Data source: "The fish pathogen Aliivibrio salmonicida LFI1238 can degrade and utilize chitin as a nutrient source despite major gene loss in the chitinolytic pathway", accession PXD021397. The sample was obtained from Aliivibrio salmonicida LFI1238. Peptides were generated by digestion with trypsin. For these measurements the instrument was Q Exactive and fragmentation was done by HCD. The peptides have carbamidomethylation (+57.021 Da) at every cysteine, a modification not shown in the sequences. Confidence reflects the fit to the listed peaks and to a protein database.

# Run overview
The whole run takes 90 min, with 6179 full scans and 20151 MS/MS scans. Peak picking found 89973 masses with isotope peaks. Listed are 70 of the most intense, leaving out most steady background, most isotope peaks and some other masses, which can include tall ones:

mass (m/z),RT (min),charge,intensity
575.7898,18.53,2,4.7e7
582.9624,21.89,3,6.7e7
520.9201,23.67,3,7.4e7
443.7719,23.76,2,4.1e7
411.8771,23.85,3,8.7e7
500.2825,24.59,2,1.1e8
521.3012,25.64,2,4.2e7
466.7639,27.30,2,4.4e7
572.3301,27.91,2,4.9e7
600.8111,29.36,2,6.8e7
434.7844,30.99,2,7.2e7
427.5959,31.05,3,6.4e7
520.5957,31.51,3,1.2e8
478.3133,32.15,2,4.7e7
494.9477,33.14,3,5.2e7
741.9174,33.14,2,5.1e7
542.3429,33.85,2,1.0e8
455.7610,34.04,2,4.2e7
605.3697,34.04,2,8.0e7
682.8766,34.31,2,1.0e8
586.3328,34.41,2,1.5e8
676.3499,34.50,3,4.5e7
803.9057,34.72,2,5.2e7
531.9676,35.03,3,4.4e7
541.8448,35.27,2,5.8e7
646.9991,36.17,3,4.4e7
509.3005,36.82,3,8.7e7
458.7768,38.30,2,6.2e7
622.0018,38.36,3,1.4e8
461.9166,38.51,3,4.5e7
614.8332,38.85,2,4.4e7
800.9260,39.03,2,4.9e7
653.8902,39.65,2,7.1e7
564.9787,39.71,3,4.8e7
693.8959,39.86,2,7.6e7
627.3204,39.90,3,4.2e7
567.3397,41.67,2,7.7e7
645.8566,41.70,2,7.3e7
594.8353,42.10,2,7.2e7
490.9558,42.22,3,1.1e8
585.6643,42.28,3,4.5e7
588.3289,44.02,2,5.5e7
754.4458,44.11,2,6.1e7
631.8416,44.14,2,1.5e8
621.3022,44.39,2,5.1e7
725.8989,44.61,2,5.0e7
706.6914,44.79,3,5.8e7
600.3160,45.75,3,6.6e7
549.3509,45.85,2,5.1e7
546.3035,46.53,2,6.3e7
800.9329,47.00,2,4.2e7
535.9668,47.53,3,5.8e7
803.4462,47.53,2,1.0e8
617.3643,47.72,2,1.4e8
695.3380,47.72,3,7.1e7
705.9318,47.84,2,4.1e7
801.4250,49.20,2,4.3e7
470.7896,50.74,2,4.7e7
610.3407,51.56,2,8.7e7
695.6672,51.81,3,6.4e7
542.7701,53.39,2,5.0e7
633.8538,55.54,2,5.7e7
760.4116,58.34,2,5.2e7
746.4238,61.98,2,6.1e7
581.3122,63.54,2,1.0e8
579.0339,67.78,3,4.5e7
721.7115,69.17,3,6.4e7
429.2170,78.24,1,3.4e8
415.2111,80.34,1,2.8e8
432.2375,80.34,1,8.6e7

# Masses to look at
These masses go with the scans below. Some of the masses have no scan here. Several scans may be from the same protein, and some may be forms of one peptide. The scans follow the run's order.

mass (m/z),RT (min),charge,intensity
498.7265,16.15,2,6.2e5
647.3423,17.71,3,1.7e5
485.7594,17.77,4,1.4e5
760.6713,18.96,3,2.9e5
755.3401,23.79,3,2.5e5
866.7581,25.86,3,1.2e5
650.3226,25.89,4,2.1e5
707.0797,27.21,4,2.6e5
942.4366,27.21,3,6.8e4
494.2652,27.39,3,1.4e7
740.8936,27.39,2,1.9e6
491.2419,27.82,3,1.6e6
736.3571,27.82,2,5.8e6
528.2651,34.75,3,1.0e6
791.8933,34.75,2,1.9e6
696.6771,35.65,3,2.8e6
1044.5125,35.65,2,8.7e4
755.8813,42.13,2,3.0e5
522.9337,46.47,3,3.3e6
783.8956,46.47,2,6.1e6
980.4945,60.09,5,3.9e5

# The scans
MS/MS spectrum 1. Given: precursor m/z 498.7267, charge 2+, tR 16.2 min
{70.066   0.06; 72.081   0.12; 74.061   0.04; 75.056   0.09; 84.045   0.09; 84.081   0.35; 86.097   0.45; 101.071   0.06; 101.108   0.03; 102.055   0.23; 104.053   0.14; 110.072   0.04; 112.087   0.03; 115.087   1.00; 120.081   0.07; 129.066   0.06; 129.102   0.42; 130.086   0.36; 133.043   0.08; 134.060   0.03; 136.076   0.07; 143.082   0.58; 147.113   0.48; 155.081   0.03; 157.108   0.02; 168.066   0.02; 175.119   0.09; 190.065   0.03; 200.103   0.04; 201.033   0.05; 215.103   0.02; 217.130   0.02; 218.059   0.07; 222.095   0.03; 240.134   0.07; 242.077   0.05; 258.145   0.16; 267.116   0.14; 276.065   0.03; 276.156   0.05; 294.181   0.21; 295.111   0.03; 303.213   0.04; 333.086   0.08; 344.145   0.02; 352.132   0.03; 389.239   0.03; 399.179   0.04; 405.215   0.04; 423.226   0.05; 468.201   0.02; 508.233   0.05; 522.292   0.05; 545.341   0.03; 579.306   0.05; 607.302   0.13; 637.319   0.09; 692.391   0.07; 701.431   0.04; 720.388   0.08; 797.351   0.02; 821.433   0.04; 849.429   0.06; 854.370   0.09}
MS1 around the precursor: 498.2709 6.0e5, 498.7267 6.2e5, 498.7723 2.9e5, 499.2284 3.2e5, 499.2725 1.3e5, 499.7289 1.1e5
Explained peaks: 147.113 = y1, 294.181 = y2, 423.226 = y3, 522.292 = y4, 637.319 = y5, 797.351 = y6, 399.179 = y6 2+, 854.370 = y7, 143.082 = b2, 200.103 = b3, 129.102 = y1-H2O, 130.086 = y1-NH3, 405.215 = y3-H2O, 115.087 = a2, 101.071 = int AG-CO, 129.066 = int AG, 190.065 = int GC-CO, 215.103 = int DV, 218.059 = int GC, 276.065 = int CD, 333.086 = int GCD, 344.145 = int DVE, 72.081 = imm. V, 84.045 = imm. E-H2O, 84.081 = imm. K-NH3, 101.108 = imm. K, 102.055 = imm. E, 120.081 = imm. F, 133.043 = imm. C(cam)
Candidate sequences:
- AAGCDVEFK (confidence 0.99)
Source protein: ADP-L-glycero-D-manno-heptose-6-epimerase (hldD, B6EPB6)
Probably co-isolated: RMYGVLEK/2 at m/z 498.27, with 276.156 = y2, 389.239 = y3, 508.233 = b4, 607.302 = b5, 720.388 = b6, 849.429 = b7

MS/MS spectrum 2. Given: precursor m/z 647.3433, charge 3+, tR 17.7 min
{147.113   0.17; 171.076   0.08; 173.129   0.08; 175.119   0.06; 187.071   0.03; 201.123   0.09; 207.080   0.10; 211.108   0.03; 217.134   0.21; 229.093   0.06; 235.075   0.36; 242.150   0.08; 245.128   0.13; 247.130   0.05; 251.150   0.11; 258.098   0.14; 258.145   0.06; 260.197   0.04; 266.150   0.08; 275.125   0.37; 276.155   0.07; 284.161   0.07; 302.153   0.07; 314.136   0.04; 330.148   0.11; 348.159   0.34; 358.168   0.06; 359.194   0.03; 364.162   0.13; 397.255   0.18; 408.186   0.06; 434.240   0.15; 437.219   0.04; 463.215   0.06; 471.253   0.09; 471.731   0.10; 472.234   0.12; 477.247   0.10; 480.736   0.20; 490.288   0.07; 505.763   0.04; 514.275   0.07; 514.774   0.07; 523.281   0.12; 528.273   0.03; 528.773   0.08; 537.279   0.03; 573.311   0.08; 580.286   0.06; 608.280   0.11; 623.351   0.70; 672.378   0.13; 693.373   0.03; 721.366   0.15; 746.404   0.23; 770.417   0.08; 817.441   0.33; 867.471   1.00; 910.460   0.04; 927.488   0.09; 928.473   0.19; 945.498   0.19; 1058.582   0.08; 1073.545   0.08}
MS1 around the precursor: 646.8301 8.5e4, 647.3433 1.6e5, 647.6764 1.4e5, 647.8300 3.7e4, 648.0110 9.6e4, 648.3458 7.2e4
Explained peaks: 147.113 = y1, 260.197 = y2, 397.255 = y3, 623.351 = y5, 770.417 = y6, 867.471 = y7, 434.240 = y7 2+, 275.125 = b2, 437.219 = b8 2+, 480.736 = b9 2+, 1073.545 = b10, 537.279 = b10 2+, 314.136 = b3-H2O, 471.731 = b9-H2O 2+, 528.273 = b10-H2O 2+, 247.130 = a2, 364.162 = int PEH, 477.247 = int PEHL, 608.280 = int PFPEH, 721.366 = int PFPEHL, 472.234 = b9-H2O 2+ 13C
Candidate sequences:
- HHGKGEVQSIPFPEHLK (confidence 0.99)
Source protein: ADP-L-glycero-D-manno-heptose-6-epimerase (hldD, B6EPB6)
Probably co-isolated: M(ox)SIQAGAQTLEK/2 at m/z 646.83, with 235.075 = b2, 276.155 = y2, 348.159 = b3, 490.288 = y4, 746.404 = y7, 817.441 = y8, 945.498 = y9, 1058.582 = y10

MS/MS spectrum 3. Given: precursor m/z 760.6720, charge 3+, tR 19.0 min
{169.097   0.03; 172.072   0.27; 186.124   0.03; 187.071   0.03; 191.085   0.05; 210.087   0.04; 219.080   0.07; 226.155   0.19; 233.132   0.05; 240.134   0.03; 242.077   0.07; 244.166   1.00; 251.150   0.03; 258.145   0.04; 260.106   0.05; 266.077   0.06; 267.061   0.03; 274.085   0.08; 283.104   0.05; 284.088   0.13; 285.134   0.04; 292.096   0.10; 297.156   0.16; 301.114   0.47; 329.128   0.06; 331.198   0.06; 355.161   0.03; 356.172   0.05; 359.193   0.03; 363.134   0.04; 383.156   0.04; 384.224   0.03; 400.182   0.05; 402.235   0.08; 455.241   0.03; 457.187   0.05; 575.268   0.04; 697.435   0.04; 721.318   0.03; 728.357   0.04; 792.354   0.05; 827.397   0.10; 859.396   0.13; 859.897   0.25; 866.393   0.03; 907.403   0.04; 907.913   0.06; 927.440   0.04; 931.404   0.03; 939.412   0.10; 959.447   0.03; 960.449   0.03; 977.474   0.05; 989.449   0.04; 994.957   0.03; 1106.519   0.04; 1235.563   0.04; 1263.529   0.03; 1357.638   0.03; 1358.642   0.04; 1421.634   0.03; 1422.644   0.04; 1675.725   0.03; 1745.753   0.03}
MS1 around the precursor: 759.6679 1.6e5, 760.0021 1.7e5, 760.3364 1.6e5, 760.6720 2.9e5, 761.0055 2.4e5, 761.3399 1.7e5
Explained peaks: 244.166 = y2, 359.193 = y3, 575.268 = y5, 1263.529 = y11, 866.393 = y15 2+, 959.447 = y17 2+, 994.957 = y18 2+, 292.096 = b3, 363.134 = b4, 226.155 = y2-H2O, 927.440 = y17-CH4SO 2+, 274.085 = b3-H2O, 240.134 = int ASV-H2O, 258.145 = int ASV, 356.172 = int AFH, 455.241 = int VAFH
Candidate sequences:
- GSM(ox)ASVAFHLNNQM(ox)NASEDPK (confidence 0.90)
Source protein: ADP-L-glycero-D-manno-heptose-6-epimerase (hldD, B6EPB6)

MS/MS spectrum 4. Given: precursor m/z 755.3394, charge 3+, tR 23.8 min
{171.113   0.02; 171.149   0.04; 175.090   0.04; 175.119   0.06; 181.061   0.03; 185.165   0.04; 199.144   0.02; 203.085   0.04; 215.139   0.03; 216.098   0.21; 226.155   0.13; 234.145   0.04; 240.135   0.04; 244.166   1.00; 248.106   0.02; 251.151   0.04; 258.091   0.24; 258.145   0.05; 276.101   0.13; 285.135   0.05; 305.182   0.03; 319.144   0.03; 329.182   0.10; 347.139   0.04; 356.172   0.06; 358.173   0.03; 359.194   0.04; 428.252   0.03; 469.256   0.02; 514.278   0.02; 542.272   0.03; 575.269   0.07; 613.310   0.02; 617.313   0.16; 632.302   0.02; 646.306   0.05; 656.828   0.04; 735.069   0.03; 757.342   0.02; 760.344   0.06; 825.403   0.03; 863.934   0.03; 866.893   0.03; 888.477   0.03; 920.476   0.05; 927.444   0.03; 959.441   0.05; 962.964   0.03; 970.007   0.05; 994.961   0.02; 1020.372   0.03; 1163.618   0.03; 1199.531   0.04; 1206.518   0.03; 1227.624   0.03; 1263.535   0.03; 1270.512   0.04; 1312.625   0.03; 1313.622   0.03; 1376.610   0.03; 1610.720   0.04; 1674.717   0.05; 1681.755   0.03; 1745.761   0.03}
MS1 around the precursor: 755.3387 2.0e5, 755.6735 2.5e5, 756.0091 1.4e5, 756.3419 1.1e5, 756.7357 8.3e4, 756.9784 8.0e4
Against scan 3, the neutral mass is about 16.00 Da lighter. Shared peaks include that scan's y2, y3, y5, y11, y17 2+ and y18 2+. Moved by the same mass: scan 3's b3 to 276.101, b4 to 347.139.
Explained peaks: 244.166 = y2, 359.194 = y3, 575.269 = y5, 646.306 = y6, 760.344 = y7, 1263.535 = y11, 1376.610 = y12, 757.342 = y13 2+, 959.441 = y17 2+, 994.961 = y18 2+, 276.101 = b3, 347.139 = b4, 226.155 = y2-H2O, 1199.531 = y11-CH4SO, 927.444 = y17-CH4SO 2+, 962.964 = y18-CH4SO 2+, 258.091 = b3-H2O, 248.106 = a3, 319.144 = a4, 171.113 = int VA, 175.090 = int MA-CO, 203.085 = int MA, 240.135 = int ASV-H2O, 251.151 = int HL, 258.145 = int ASV, 285.135 = int FH, 329.182 = int ASVA, 356.172 = int AFH, 469.256 = int AFHL
Candidate sequences:
- GSMASVAFHLNNQM(ox)NASEDPK (confidence 0.99)
Source protein: ADP-L-glycero-D-manno-heptose-6-epimerase (hldD, B6EPB6)

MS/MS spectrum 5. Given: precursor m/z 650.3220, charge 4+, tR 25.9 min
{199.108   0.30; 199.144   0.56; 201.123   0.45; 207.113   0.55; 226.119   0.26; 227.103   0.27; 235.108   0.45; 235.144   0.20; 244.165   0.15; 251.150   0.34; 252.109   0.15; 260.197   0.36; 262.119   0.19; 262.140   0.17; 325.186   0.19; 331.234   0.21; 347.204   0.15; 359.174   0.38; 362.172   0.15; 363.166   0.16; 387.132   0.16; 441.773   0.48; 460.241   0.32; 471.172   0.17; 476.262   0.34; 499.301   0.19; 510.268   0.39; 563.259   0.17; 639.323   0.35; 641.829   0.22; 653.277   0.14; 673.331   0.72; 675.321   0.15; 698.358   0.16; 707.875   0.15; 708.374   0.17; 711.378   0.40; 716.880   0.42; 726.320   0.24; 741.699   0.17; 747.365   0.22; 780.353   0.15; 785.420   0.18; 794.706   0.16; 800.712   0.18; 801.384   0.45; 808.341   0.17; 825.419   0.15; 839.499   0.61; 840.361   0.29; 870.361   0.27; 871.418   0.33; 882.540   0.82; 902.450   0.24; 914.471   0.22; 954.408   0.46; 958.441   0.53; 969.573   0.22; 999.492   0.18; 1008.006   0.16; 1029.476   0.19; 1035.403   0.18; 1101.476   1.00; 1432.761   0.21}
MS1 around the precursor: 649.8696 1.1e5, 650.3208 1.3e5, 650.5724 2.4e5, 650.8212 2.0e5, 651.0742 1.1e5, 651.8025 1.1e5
Explained peaks: 260.197 = y2, 331.234 = y3, 882.540 = y8, 441.773 = y8 2+, 969.573 = y9, 1432.761 = y13, 716.880 = y13 2+, 747.365 = y20 3+, 800.712 = y21 3+, 199.144 = b2, 359.174 = b3, 707.875 = y13-H2O 2+, 708.374 = y13-NH3 2+, 325.186 = int PQV, 387.132 = int CPE, 471.172 = int PEED
Candidate sequences:
- VVCPEEDSLHPDNHSPQVNLALK (confidence 0.90)
Source protein: Zn-ribbon-containing protein (VSAL_I0700, B6EGG9)
Probably co-isolated: TVFNNYCIDR/2 at m/z 651.30, with 201.123 = b2, 563.259 = y4, 726.320 = y5, 840.361 = y6, 954.408 = y7, 1101.476 = y8

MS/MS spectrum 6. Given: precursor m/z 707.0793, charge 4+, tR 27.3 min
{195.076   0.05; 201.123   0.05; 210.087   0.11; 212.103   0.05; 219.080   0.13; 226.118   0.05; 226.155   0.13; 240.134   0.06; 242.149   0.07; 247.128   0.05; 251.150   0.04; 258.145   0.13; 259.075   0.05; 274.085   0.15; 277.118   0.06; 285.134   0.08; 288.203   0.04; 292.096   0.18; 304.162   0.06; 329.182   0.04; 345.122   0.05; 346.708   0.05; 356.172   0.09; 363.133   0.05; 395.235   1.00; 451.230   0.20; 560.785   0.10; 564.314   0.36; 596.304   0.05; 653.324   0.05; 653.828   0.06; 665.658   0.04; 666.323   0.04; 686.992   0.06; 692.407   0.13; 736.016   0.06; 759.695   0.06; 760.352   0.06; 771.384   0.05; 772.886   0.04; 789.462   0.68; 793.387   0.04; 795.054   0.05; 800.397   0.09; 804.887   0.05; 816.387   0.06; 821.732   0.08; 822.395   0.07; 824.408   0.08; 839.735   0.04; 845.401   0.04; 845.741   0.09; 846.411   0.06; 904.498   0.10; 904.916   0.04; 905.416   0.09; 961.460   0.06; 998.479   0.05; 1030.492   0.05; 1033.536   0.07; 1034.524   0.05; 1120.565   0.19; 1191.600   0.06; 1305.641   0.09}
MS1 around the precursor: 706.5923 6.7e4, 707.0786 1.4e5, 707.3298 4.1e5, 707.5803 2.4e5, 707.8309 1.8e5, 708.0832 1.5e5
Relative to scan 3, the neutral mass is about 545.29 Da heavier. Shared peaks include scan 3's b3 and b4. Moved by the same mass: scan 3's y2 to 789.462 (y6 here), y5 to 1120.565 (y9 here).
Explained peaks: 304.162 = y2, 451.230 = y3, 226.118 = y3 2+, 564.314 = y4, 692.407 = y5, 346.708 = y5 2+, 789.462 = y6, 395.235 = y6 2+, 1033.536 = y8, 1120.565 = y9, 560.785 = y9 2+, 1191.600 = y10, 596.304 = y10 2+, 1305.641 = y11, 653.324 = y11 2+, 904.916 = y15 2+, 961.460 = y16 2+, 686.992 = y17 3+, 736.016 = y18 3+, 759.695 = y19 3+, 821.732 = y21 3+, 845.401 = y22 3+, 292.096 = b3, 363.133 = b4, 274.085 = b3-H2O, 345.122 = b4-H2O, 219.080 = int M(ox)A, 226.155 = int PK, 240.134 = int ASV-H2O, 251.150 = int HL, 258.145 = int ASV, 277.118 = int FE, 285.134 = int FH, 329.182 = int ASVA, 356.172 = int AFH, 653.828 = y11 2+ 13C, 845.741 = y22 3+ 13C, 905.416 = y15 2+ 13C
Candidate sequences:
- GSM(ox)ASVAFHLNNQM(ox)NASEDPKLFER (confidence 0.99)
Source protein: ADP-L-glycero-D-manno-heptose-6-epimerase (hldD, B6EPB6)

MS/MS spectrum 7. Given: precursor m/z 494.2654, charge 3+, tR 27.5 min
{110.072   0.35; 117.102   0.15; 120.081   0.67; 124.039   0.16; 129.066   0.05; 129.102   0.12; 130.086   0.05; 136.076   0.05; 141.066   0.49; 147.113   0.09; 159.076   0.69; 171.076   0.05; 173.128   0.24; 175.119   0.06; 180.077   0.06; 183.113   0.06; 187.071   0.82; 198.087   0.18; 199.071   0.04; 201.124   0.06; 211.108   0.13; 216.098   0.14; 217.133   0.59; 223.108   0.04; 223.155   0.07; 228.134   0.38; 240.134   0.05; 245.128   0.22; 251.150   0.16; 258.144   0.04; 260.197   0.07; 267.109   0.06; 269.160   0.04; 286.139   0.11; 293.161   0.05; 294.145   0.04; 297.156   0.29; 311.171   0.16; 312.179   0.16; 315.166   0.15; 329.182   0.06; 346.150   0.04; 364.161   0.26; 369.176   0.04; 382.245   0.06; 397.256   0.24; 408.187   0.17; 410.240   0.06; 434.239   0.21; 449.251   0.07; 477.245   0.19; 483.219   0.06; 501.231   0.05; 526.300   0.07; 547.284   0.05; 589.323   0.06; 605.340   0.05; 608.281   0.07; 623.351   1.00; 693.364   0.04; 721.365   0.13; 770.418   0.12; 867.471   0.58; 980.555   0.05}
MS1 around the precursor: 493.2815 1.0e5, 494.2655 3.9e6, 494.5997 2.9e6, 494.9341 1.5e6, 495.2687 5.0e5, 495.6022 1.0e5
Relative to scan 2, this peptide measures about 459.23 Da lighter. The peaks in common include that scan's y1, y2, y3, y5, y6, y7 and y7 2+.
Explained peaks: 147.113 = y1, 260.197 = y2, 397.256 = y3, 526.300 = y4, 623.351 = y5, 312.179 = y5 2+, 770.418 = y6, 867.471 = y7, 434.239 = y7 2+, 980.555 = y8, 187.071 = b2, 286.139 = b3, 501.231 = b5, 129.102 = y1-H2O, 130.086 = y1-NH3, 605.340 = y5-H2O, 589.323 = y10-H2O 2+, 483.219 = b5-H2O, 159.076 = a2, 258.144 = a3, 173.128 = int SI-CO, 183.113 = int SI-H2O, 198.087 = int QS-H2O, 201.124 = int SI, 216.098 = int QS, 217.133 = int PF-CO, 223.155 = int HL-CO, 228.134 = int VQ, 245.128 = int PF, 251.150 = int HL, 267.109 = int EH, 297.156 = int VQS-H2O, 311.171 = int QSI-H2O, 315.166 = int VQS, 329.182 = int QSI, 346.150 = int PEH-H2O, 364.161 = int PEH, 477.245 = int PEHL, 608.281 = int PFPEH, 721.365 = int PFPEHL, 110.072 = imm. H, 120.081 = imm. F
Candidate sequences:
- GEVQSIPFPEHLK (confidence 0.99)
Source protein: ADP-L-glycero-D-manno-heptose-6-epimerase (hldD, B6EPB6)

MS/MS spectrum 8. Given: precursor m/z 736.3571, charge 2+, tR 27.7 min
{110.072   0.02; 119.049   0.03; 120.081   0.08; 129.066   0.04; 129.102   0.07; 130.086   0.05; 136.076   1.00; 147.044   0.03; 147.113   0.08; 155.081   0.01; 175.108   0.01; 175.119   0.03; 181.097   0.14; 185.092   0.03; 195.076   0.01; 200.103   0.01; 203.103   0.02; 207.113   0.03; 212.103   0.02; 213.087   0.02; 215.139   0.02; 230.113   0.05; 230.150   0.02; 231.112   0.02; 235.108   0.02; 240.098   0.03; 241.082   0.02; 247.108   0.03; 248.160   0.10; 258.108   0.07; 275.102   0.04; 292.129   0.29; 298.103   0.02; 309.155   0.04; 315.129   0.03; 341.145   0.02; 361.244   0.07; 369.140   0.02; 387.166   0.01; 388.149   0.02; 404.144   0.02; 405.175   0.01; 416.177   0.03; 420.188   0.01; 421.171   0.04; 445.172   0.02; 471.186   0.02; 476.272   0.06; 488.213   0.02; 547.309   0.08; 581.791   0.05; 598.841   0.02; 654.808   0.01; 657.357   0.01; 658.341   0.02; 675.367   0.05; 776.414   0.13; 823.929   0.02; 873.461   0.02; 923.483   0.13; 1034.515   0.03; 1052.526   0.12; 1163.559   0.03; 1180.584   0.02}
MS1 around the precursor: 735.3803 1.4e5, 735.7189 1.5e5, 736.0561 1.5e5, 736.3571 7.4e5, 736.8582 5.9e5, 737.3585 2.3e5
Explained peaks: 147.113 = y1, 248.160 = y2, 361.244 = y3, 476.272 = y4, 547.309 = y5, 675.367 = y6, 776.414 = y7, 923.483 = y8, 1052.526 = y9, 1180.584 = y10, 129.066 = b2, 292.129 = b3, 420.188 = b4, 129.102 = y1-H2O, 130.086 = y1-NH3, 230.150 = y2-H2O, 657.357 = y6-H2O, 658.341 = y6-NH3, 1034.515 = y9-H2O, 1163.559 = y10-NH3, 581.791 = y10-H2O 2+, 200.103 = int QA, 207.113 = int AY-CO, 212.103 = int TQ-H2O, 215.139 = int LT, 230.113 = int TQ, 235.108 = int AY, 240.098 = int QE-H2O, 258.108 = int QE, 315.129 = int QAD, 387.166 = int QEF-H2O, 405.175 = int QEF, 416.177 = int TQAD, 421.171 = int YQE, 120.081 = imm. F, 136.076 = imm. Y
Candidate sequences:
- GAYQEFTQADLTK (confidence 0.99)
Source protein: ADP-L-glycero-D-manno-heptose-6-epimerase (hldD, B6EPB6)

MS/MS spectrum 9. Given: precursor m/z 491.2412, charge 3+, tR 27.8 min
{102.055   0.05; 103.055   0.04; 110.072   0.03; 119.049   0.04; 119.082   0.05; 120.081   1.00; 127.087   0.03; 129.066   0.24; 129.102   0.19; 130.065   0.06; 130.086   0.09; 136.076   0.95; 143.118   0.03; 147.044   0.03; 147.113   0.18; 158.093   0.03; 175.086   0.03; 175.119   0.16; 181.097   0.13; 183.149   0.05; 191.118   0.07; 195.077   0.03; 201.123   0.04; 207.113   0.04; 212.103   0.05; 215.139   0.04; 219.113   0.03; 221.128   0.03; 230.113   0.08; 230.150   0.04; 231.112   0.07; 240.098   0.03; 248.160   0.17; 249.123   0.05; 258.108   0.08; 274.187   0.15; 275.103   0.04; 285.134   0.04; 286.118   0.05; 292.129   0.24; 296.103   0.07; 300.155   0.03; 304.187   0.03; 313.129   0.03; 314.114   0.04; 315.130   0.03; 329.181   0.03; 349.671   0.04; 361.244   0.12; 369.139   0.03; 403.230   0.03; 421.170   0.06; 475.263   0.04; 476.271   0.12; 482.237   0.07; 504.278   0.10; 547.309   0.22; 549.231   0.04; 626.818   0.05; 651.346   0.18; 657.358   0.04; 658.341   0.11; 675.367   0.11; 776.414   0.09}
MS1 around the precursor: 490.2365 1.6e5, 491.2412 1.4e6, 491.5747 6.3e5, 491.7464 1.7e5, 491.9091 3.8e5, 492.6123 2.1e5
The same neutral mass as scan 8, at another charge and at about the same time. Recurring here: scan 8's b3, y1, y2, y3, y4, y5, y6 and y7.
Explained peaks: 147.113 = y1, 248.160 = y2, 361.244 = y3, 476.271 = y4, 547.309 = y5, 675.367 = y6, 776.414 = y7, 129.066 = b2, 292.129 = b3, 549.231 = b5, 129.102 = y1-H2O, 130.086 = y1-NH3, 230.150 = y2-H2O, 657.358 = y6-H2O, 658.341 = y6-NH3, 329.181 = y6-H2O 2+, 212.103 = int TQ-H2O, 215.139 = int LT, 221.128 = int FT-CO, 230.113 = int TQ, 231.112 = int FT-H2O, 240.098 = int QE-H2O, 249.123 = int FT, 258.108 = int QE, 300.155 = int ADL, 315.130 = int QAD, 421.170 = int YQE, 102.055 = imm. E, 120.081 = imm. F, 136.076 = imm. Y
Candidate sequences:
- GAYQEFTQADLTK (confidence 0.99)
Source protein: ADP-L-glycero-D-manno-heptose-6-epimerase (hldD, B6EPB6)

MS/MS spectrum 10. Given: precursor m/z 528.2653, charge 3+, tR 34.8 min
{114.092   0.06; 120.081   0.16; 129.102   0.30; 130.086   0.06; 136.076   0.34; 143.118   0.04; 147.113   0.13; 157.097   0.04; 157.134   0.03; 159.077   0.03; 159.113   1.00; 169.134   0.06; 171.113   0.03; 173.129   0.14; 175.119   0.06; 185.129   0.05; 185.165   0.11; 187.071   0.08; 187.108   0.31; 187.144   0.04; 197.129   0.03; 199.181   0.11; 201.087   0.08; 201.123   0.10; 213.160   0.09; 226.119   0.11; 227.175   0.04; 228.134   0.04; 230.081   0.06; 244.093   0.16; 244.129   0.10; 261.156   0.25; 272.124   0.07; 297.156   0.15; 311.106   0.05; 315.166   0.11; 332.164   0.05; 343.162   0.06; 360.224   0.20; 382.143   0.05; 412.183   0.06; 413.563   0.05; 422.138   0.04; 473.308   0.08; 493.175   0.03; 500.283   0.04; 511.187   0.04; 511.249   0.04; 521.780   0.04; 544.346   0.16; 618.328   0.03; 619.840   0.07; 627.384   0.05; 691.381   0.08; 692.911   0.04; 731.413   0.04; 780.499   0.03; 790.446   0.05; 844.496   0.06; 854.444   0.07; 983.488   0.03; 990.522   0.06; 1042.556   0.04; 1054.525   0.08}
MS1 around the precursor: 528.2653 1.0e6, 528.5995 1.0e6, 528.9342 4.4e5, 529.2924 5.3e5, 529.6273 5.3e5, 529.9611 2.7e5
Explained peaks: 147.113 = y1, 261.156 = y2, 360.224 = y3, 473.308 = y4, 544.346 = y5, 691.381 = y6, 854.444 = y7, 983.488 = y8, 1054.525 = y9, 187.108 = b2, 129.102 = y1-H2O, 130.086 = y1-NH3, 244.129 = y2-NH3, 627.384 = y6-CH4SO, 790.446 = y7-CH4SO, 990.522 = y9-CH4SO, 412.183 = b5-H2O, 511.249 = b6-H2O, 159.113 = a2, 143.118 = int VA-CO, 157.097 = int GV, 157.134 = int AI-CO, 159.077 = int AD-CO, 171.113 = int VA, 185.129 = int AI, 185.165 = int IV-CO, 187.071 = int AD, 201.087 = int AE, 213.160 = int IV, 228.134 = int GVA, 244.093 = int ADG, 272.124 = int DGV, 311.106 = int YM(ox), 332.164 = int M(ox)AI, 343.162 = int VADG, 382.143 = int YM(ox)A, 511.187 = int AEYM(ox), 136.076 = imm. Y
Candidate sequences:
- SVADGVAEYM(ox)AIVNK (confidence 0.99)
Source protein: ADP-L-glycero-D-manno-heptose-6-epimerase (hldD, B6EPB6)

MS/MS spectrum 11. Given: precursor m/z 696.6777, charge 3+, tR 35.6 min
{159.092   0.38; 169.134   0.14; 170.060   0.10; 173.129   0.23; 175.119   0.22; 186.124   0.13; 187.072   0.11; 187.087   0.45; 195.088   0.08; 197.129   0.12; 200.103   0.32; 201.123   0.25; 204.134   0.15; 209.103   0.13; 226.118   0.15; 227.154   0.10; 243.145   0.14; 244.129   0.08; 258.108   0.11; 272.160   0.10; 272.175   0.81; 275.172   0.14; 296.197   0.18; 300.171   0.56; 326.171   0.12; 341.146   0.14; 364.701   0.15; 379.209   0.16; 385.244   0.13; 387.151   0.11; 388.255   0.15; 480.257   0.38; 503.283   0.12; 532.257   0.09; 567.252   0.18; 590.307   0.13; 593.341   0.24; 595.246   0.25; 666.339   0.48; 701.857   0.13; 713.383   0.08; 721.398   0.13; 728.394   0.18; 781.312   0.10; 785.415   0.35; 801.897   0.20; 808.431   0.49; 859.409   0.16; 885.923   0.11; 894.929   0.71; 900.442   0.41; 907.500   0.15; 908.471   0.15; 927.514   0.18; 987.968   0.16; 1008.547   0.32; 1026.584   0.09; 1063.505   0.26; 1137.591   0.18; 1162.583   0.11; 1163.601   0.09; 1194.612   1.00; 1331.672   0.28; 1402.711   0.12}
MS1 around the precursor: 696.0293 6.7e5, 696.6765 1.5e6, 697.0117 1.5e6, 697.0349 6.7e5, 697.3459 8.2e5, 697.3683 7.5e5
Explained peaks: 175.119 = y1, 379.209 = y3, 480.257 = y4, 593.341 = y5, 721.398 = y6, 808.431 = y7, 907.500 = y8, 1008.547 = y9, 1137.591 = y10, 1194.612 = y11, 1331.672 = y12, 666.339 = y12 2+, 1402.711 = y13, 701.857 = y13 2+, 801.897 = y15 2+, 859.409 = y16 2+, 894.929 = y17 2+, 987.968 = y18 2+, 300.171 = b2, 885.923 = y17-H2O 2+, 272.175 = a2, 173.129 = int TV-CO, 187.072 = int AD, 195.088 = int HG, 201.123 = int TV, 209.103 = int AH, 258.108 = int ADA, 272.160 = int ITG, 387.151 = int ADAE, 159.092 = imm. W
Candidate sequences:
- LWADAEAHGETVSQITGFR (confidence 0.99)
Source protein: ADP-L-glycero-D-manno-heptose-6-epimerase (hldD, B6EPB6)

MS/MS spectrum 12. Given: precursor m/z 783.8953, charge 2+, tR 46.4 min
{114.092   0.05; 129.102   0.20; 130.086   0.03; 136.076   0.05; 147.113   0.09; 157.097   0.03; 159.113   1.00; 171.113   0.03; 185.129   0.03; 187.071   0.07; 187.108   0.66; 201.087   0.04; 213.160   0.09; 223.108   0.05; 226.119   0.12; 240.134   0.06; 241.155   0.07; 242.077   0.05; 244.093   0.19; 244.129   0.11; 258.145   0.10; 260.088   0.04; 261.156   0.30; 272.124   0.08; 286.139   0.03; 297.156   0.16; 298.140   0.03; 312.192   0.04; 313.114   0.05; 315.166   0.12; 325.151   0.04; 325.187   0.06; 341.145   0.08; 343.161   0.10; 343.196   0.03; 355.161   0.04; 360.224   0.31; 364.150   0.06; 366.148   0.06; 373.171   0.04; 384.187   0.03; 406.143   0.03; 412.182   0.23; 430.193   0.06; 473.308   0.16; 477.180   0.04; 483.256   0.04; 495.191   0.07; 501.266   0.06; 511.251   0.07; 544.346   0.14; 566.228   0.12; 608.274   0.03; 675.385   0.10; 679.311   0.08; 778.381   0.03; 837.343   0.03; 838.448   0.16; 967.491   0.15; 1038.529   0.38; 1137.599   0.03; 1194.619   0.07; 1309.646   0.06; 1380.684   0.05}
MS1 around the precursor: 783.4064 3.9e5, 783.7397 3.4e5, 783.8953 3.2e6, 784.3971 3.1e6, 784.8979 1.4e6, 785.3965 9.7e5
Relative to scan 10, this peptide measures about 16.00 Da lighter. The peaks in common include scan 10's b2, y1, y2, y3, y4 and y5. Shifted by that mass: scan 10's y6 to 675.385, y7 to 838.448, y8 to 967.491, y9 to 1038.529.
Explained peaks: 147.113 = y1, 261.156 = y2, 360.224 = y3, 473.308 = y4, 544.346 = y5, 675.385 = y6, 838.448 = y7, 967.491 = y8, 1038.529 = y9, 1137.599 = y10, 1194.619 = y11, 1309.646 = y12, 1380.684 = y13, 187.108 = b2, 258.145 = b3, 373.171 = b4, 430.193 = b5, 129.102 = y1-H2O, 130.086 = y1-NH3, 244.129 = y2-NH3, 343.196 = y3-NH3, 240.134 = b3-H2O, 355.161 = b4-H2O, 412.182 = b5-H2O, 511.251 = b6-H2O, 159.113 = a2, 157.097 = int GV, 171.113 = int VA, 185.129 = int AI, 187.071 = int AD, 201.087 = int AE, 213.160 = int IV, 244.093 = int ADG, 272.124 = int DGV, 286.139 = int VAD, 343.161 = int VADG, 364.150 = int AEY, 366.148 = int YMA, 495.191 = int AEYM, 136.076 = imm. Y
Candidate sequences:
- SVADGVAEYMAIVNK (confidence 0.99)
Source protein: ADP-L-glycero-D-manno-heptose-6-epimerase (hldD, B6EPB6)

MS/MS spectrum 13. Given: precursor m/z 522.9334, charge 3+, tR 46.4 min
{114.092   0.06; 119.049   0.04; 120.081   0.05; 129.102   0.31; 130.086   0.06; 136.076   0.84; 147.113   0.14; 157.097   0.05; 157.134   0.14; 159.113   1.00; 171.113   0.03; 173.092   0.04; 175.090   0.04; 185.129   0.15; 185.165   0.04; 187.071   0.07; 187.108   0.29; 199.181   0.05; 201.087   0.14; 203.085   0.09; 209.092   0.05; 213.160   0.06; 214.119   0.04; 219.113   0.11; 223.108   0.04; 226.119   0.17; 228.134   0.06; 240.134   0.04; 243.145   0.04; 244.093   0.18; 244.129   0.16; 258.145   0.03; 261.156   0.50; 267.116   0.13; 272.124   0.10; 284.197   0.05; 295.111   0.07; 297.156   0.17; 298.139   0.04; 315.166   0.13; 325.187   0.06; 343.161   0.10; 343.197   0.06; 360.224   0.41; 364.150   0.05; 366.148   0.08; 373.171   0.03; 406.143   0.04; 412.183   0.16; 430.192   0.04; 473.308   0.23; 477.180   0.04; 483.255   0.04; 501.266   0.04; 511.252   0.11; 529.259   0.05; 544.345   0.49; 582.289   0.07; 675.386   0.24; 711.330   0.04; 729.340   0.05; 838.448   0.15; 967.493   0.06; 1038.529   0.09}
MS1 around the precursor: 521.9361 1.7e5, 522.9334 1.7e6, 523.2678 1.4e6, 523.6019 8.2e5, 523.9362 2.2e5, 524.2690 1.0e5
The same neutral mass as scan 12, at another charge and at about the same time. The peaks in common include that scan's y2, y3, y4, y5, y6, y7, y8 and y9.
Explained peaks: 147.113 = y1, 261.156 = y2, 360.224 = y3, 473.308 = y4, 544.345 = y5, 675.386 = y6, 838.448 = y7, 967.493 = y8, 1038.529 = y9, 187.108 = b2, 258.145 = b3, 373.171 = b4, 430.192 = b5, 529.259 = b6, 729.340 = b8, 129.102 = y1-H2O, 130.086 = y1-NH3, 243.145 = y2-H2O, 244.129 = y2-NH3, 343.197 = y3-NH3, 240.134 = b3-H2O, 412.183 = b5-H2O, 511.252 = b6-H2O, 582.289 = b7-H2O, 711.330 = b8-H2O, 159.113 = a2, 501.266 = a6, 157.097 = int GV, 157.134 = int AI-CO, 171.113 = int VA, 173.092 = int AE-CO, 175.090 = int MA-CO, 185.129 = int AI, 185.165 = int IV-CO, 187.071 = int AD, 201.087 = int AE, 203.085 = int MA, 213.160 = int IV, 214.119 = int VN, 228.134 = int GVA, 244.093 = int ADG, 267.116 = int YM-CO, 272.124 = int DGV, 284.197 = int AIV, 295.111 = int YM, 343.161 = int VADG, 364.150 = int AEY, 366.148 = int YMA, 136.076 = imm. Y
Candidate sequences:
- SVADGVAEYMAIVNK (confidence 0.99)
Source protein: ADP-L-glycero-D-manno-heptose-6-epimerase (hldD, B6EPB6)

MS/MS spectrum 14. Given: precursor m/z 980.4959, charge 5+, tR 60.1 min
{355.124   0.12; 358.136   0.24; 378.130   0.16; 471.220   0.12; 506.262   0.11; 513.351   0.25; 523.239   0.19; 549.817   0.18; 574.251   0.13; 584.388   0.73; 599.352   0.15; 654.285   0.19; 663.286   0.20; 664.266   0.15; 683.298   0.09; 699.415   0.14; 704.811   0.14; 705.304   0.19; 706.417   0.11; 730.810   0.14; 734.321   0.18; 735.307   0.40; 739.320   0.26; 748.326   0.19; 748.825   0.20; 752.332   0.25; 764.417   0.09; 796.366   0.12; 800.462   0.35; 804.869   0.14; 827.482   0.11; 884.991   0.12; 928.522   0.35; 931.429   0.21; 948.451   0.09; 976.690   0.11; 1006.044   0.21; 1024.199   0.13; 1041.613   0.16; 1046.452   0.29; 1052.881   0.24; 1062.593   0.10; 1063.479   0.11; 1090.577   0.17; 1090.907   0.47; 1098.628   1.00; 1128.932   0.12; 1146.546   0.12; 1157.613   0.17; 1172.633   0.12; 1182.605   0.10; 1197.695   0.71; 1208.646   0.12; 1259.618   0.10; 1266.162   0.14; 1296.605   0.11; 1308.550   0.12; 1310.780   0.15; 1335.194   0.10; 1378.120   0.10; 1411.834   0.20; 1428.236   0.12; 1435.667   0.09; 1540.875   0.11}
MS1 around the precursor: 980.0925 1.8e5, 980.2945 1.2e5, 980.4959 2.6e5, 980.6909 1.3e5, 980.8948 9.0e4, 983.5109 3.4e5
Explained peaks: -
Candidate sequences: unidentified

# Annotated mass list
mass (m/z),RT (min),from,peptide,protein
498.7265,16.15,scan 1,AAGCDVEFK,hldD
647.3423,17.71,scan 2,HHGKGEVQSIPFPEHLK,hldD
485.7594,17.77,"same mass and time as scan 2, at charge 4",HHGKGEVQSIPFPEHLK,hldD
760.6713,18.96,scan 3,GSM(ox)ASVAFHLNNQM(ox)NASEDPK,hldD
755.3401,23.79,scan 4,GSMASVAFHLNNQM(ox)NASEDPK,hldD
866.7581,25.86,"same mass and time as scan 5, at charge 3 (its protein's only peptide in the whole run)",VVCPEEDSLHPDNHSPQVNLALK,Zn-ribbon-containing protein (B6EGG9) (rests on one peptide)
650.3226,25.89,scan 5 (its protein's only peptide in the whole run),VVCPEEDSLHPDNHSPQVNLALK,Zn-ribbon-containing protein (B6EGG9) (rests on one peptide)
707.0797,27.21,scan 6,GSM(ox)ASVAFHLNNQM(ox)NASEDPKLFER,hldD
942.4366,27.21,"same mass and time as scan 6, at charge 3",GSM(ox)ASVAFHLNNQM(ox)NASEDPKLFER,hldD
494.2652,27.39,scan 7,GEVQSIPFPEHLK,hldD
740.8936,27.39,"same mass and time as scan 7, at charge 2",GEVQSIPFPEHLK,hldD
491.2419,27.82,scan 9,GAYQEFTQADLTK,hldD
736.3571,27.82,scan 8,GAYQEFTQADLTK,hldD
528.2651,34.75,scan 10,SVADGVAEYM(ox)AIVNK,hldD
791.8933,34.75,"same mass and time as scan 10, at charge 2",SVADGVAEYM(ox)AIVNK,hldD
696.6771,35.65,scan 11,LWADAEAHGETVSQITGFR,hldD
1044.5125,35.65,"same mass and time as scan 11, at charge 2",LWADAEAHGETVSQITGFR,hldD
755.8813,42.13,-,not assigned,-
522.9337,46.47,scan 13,SVADGVAEYMAIVNK,hldD
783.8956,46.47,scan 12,SVADGVAEYMAIVNK,hldD
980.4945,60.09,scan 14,not assigned,-

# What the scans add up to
- Scans 1, 2, 3, 4, 6, 7, 8, 9, 10, 11, 12 and 13: 8 peptides of ADP-L-glycero-D-manno-heptose-6-epimerase (hldD, B6EPB6). These scans cover residues 153-171, 184-208, 258-287 and 290-313 of its 313 residues.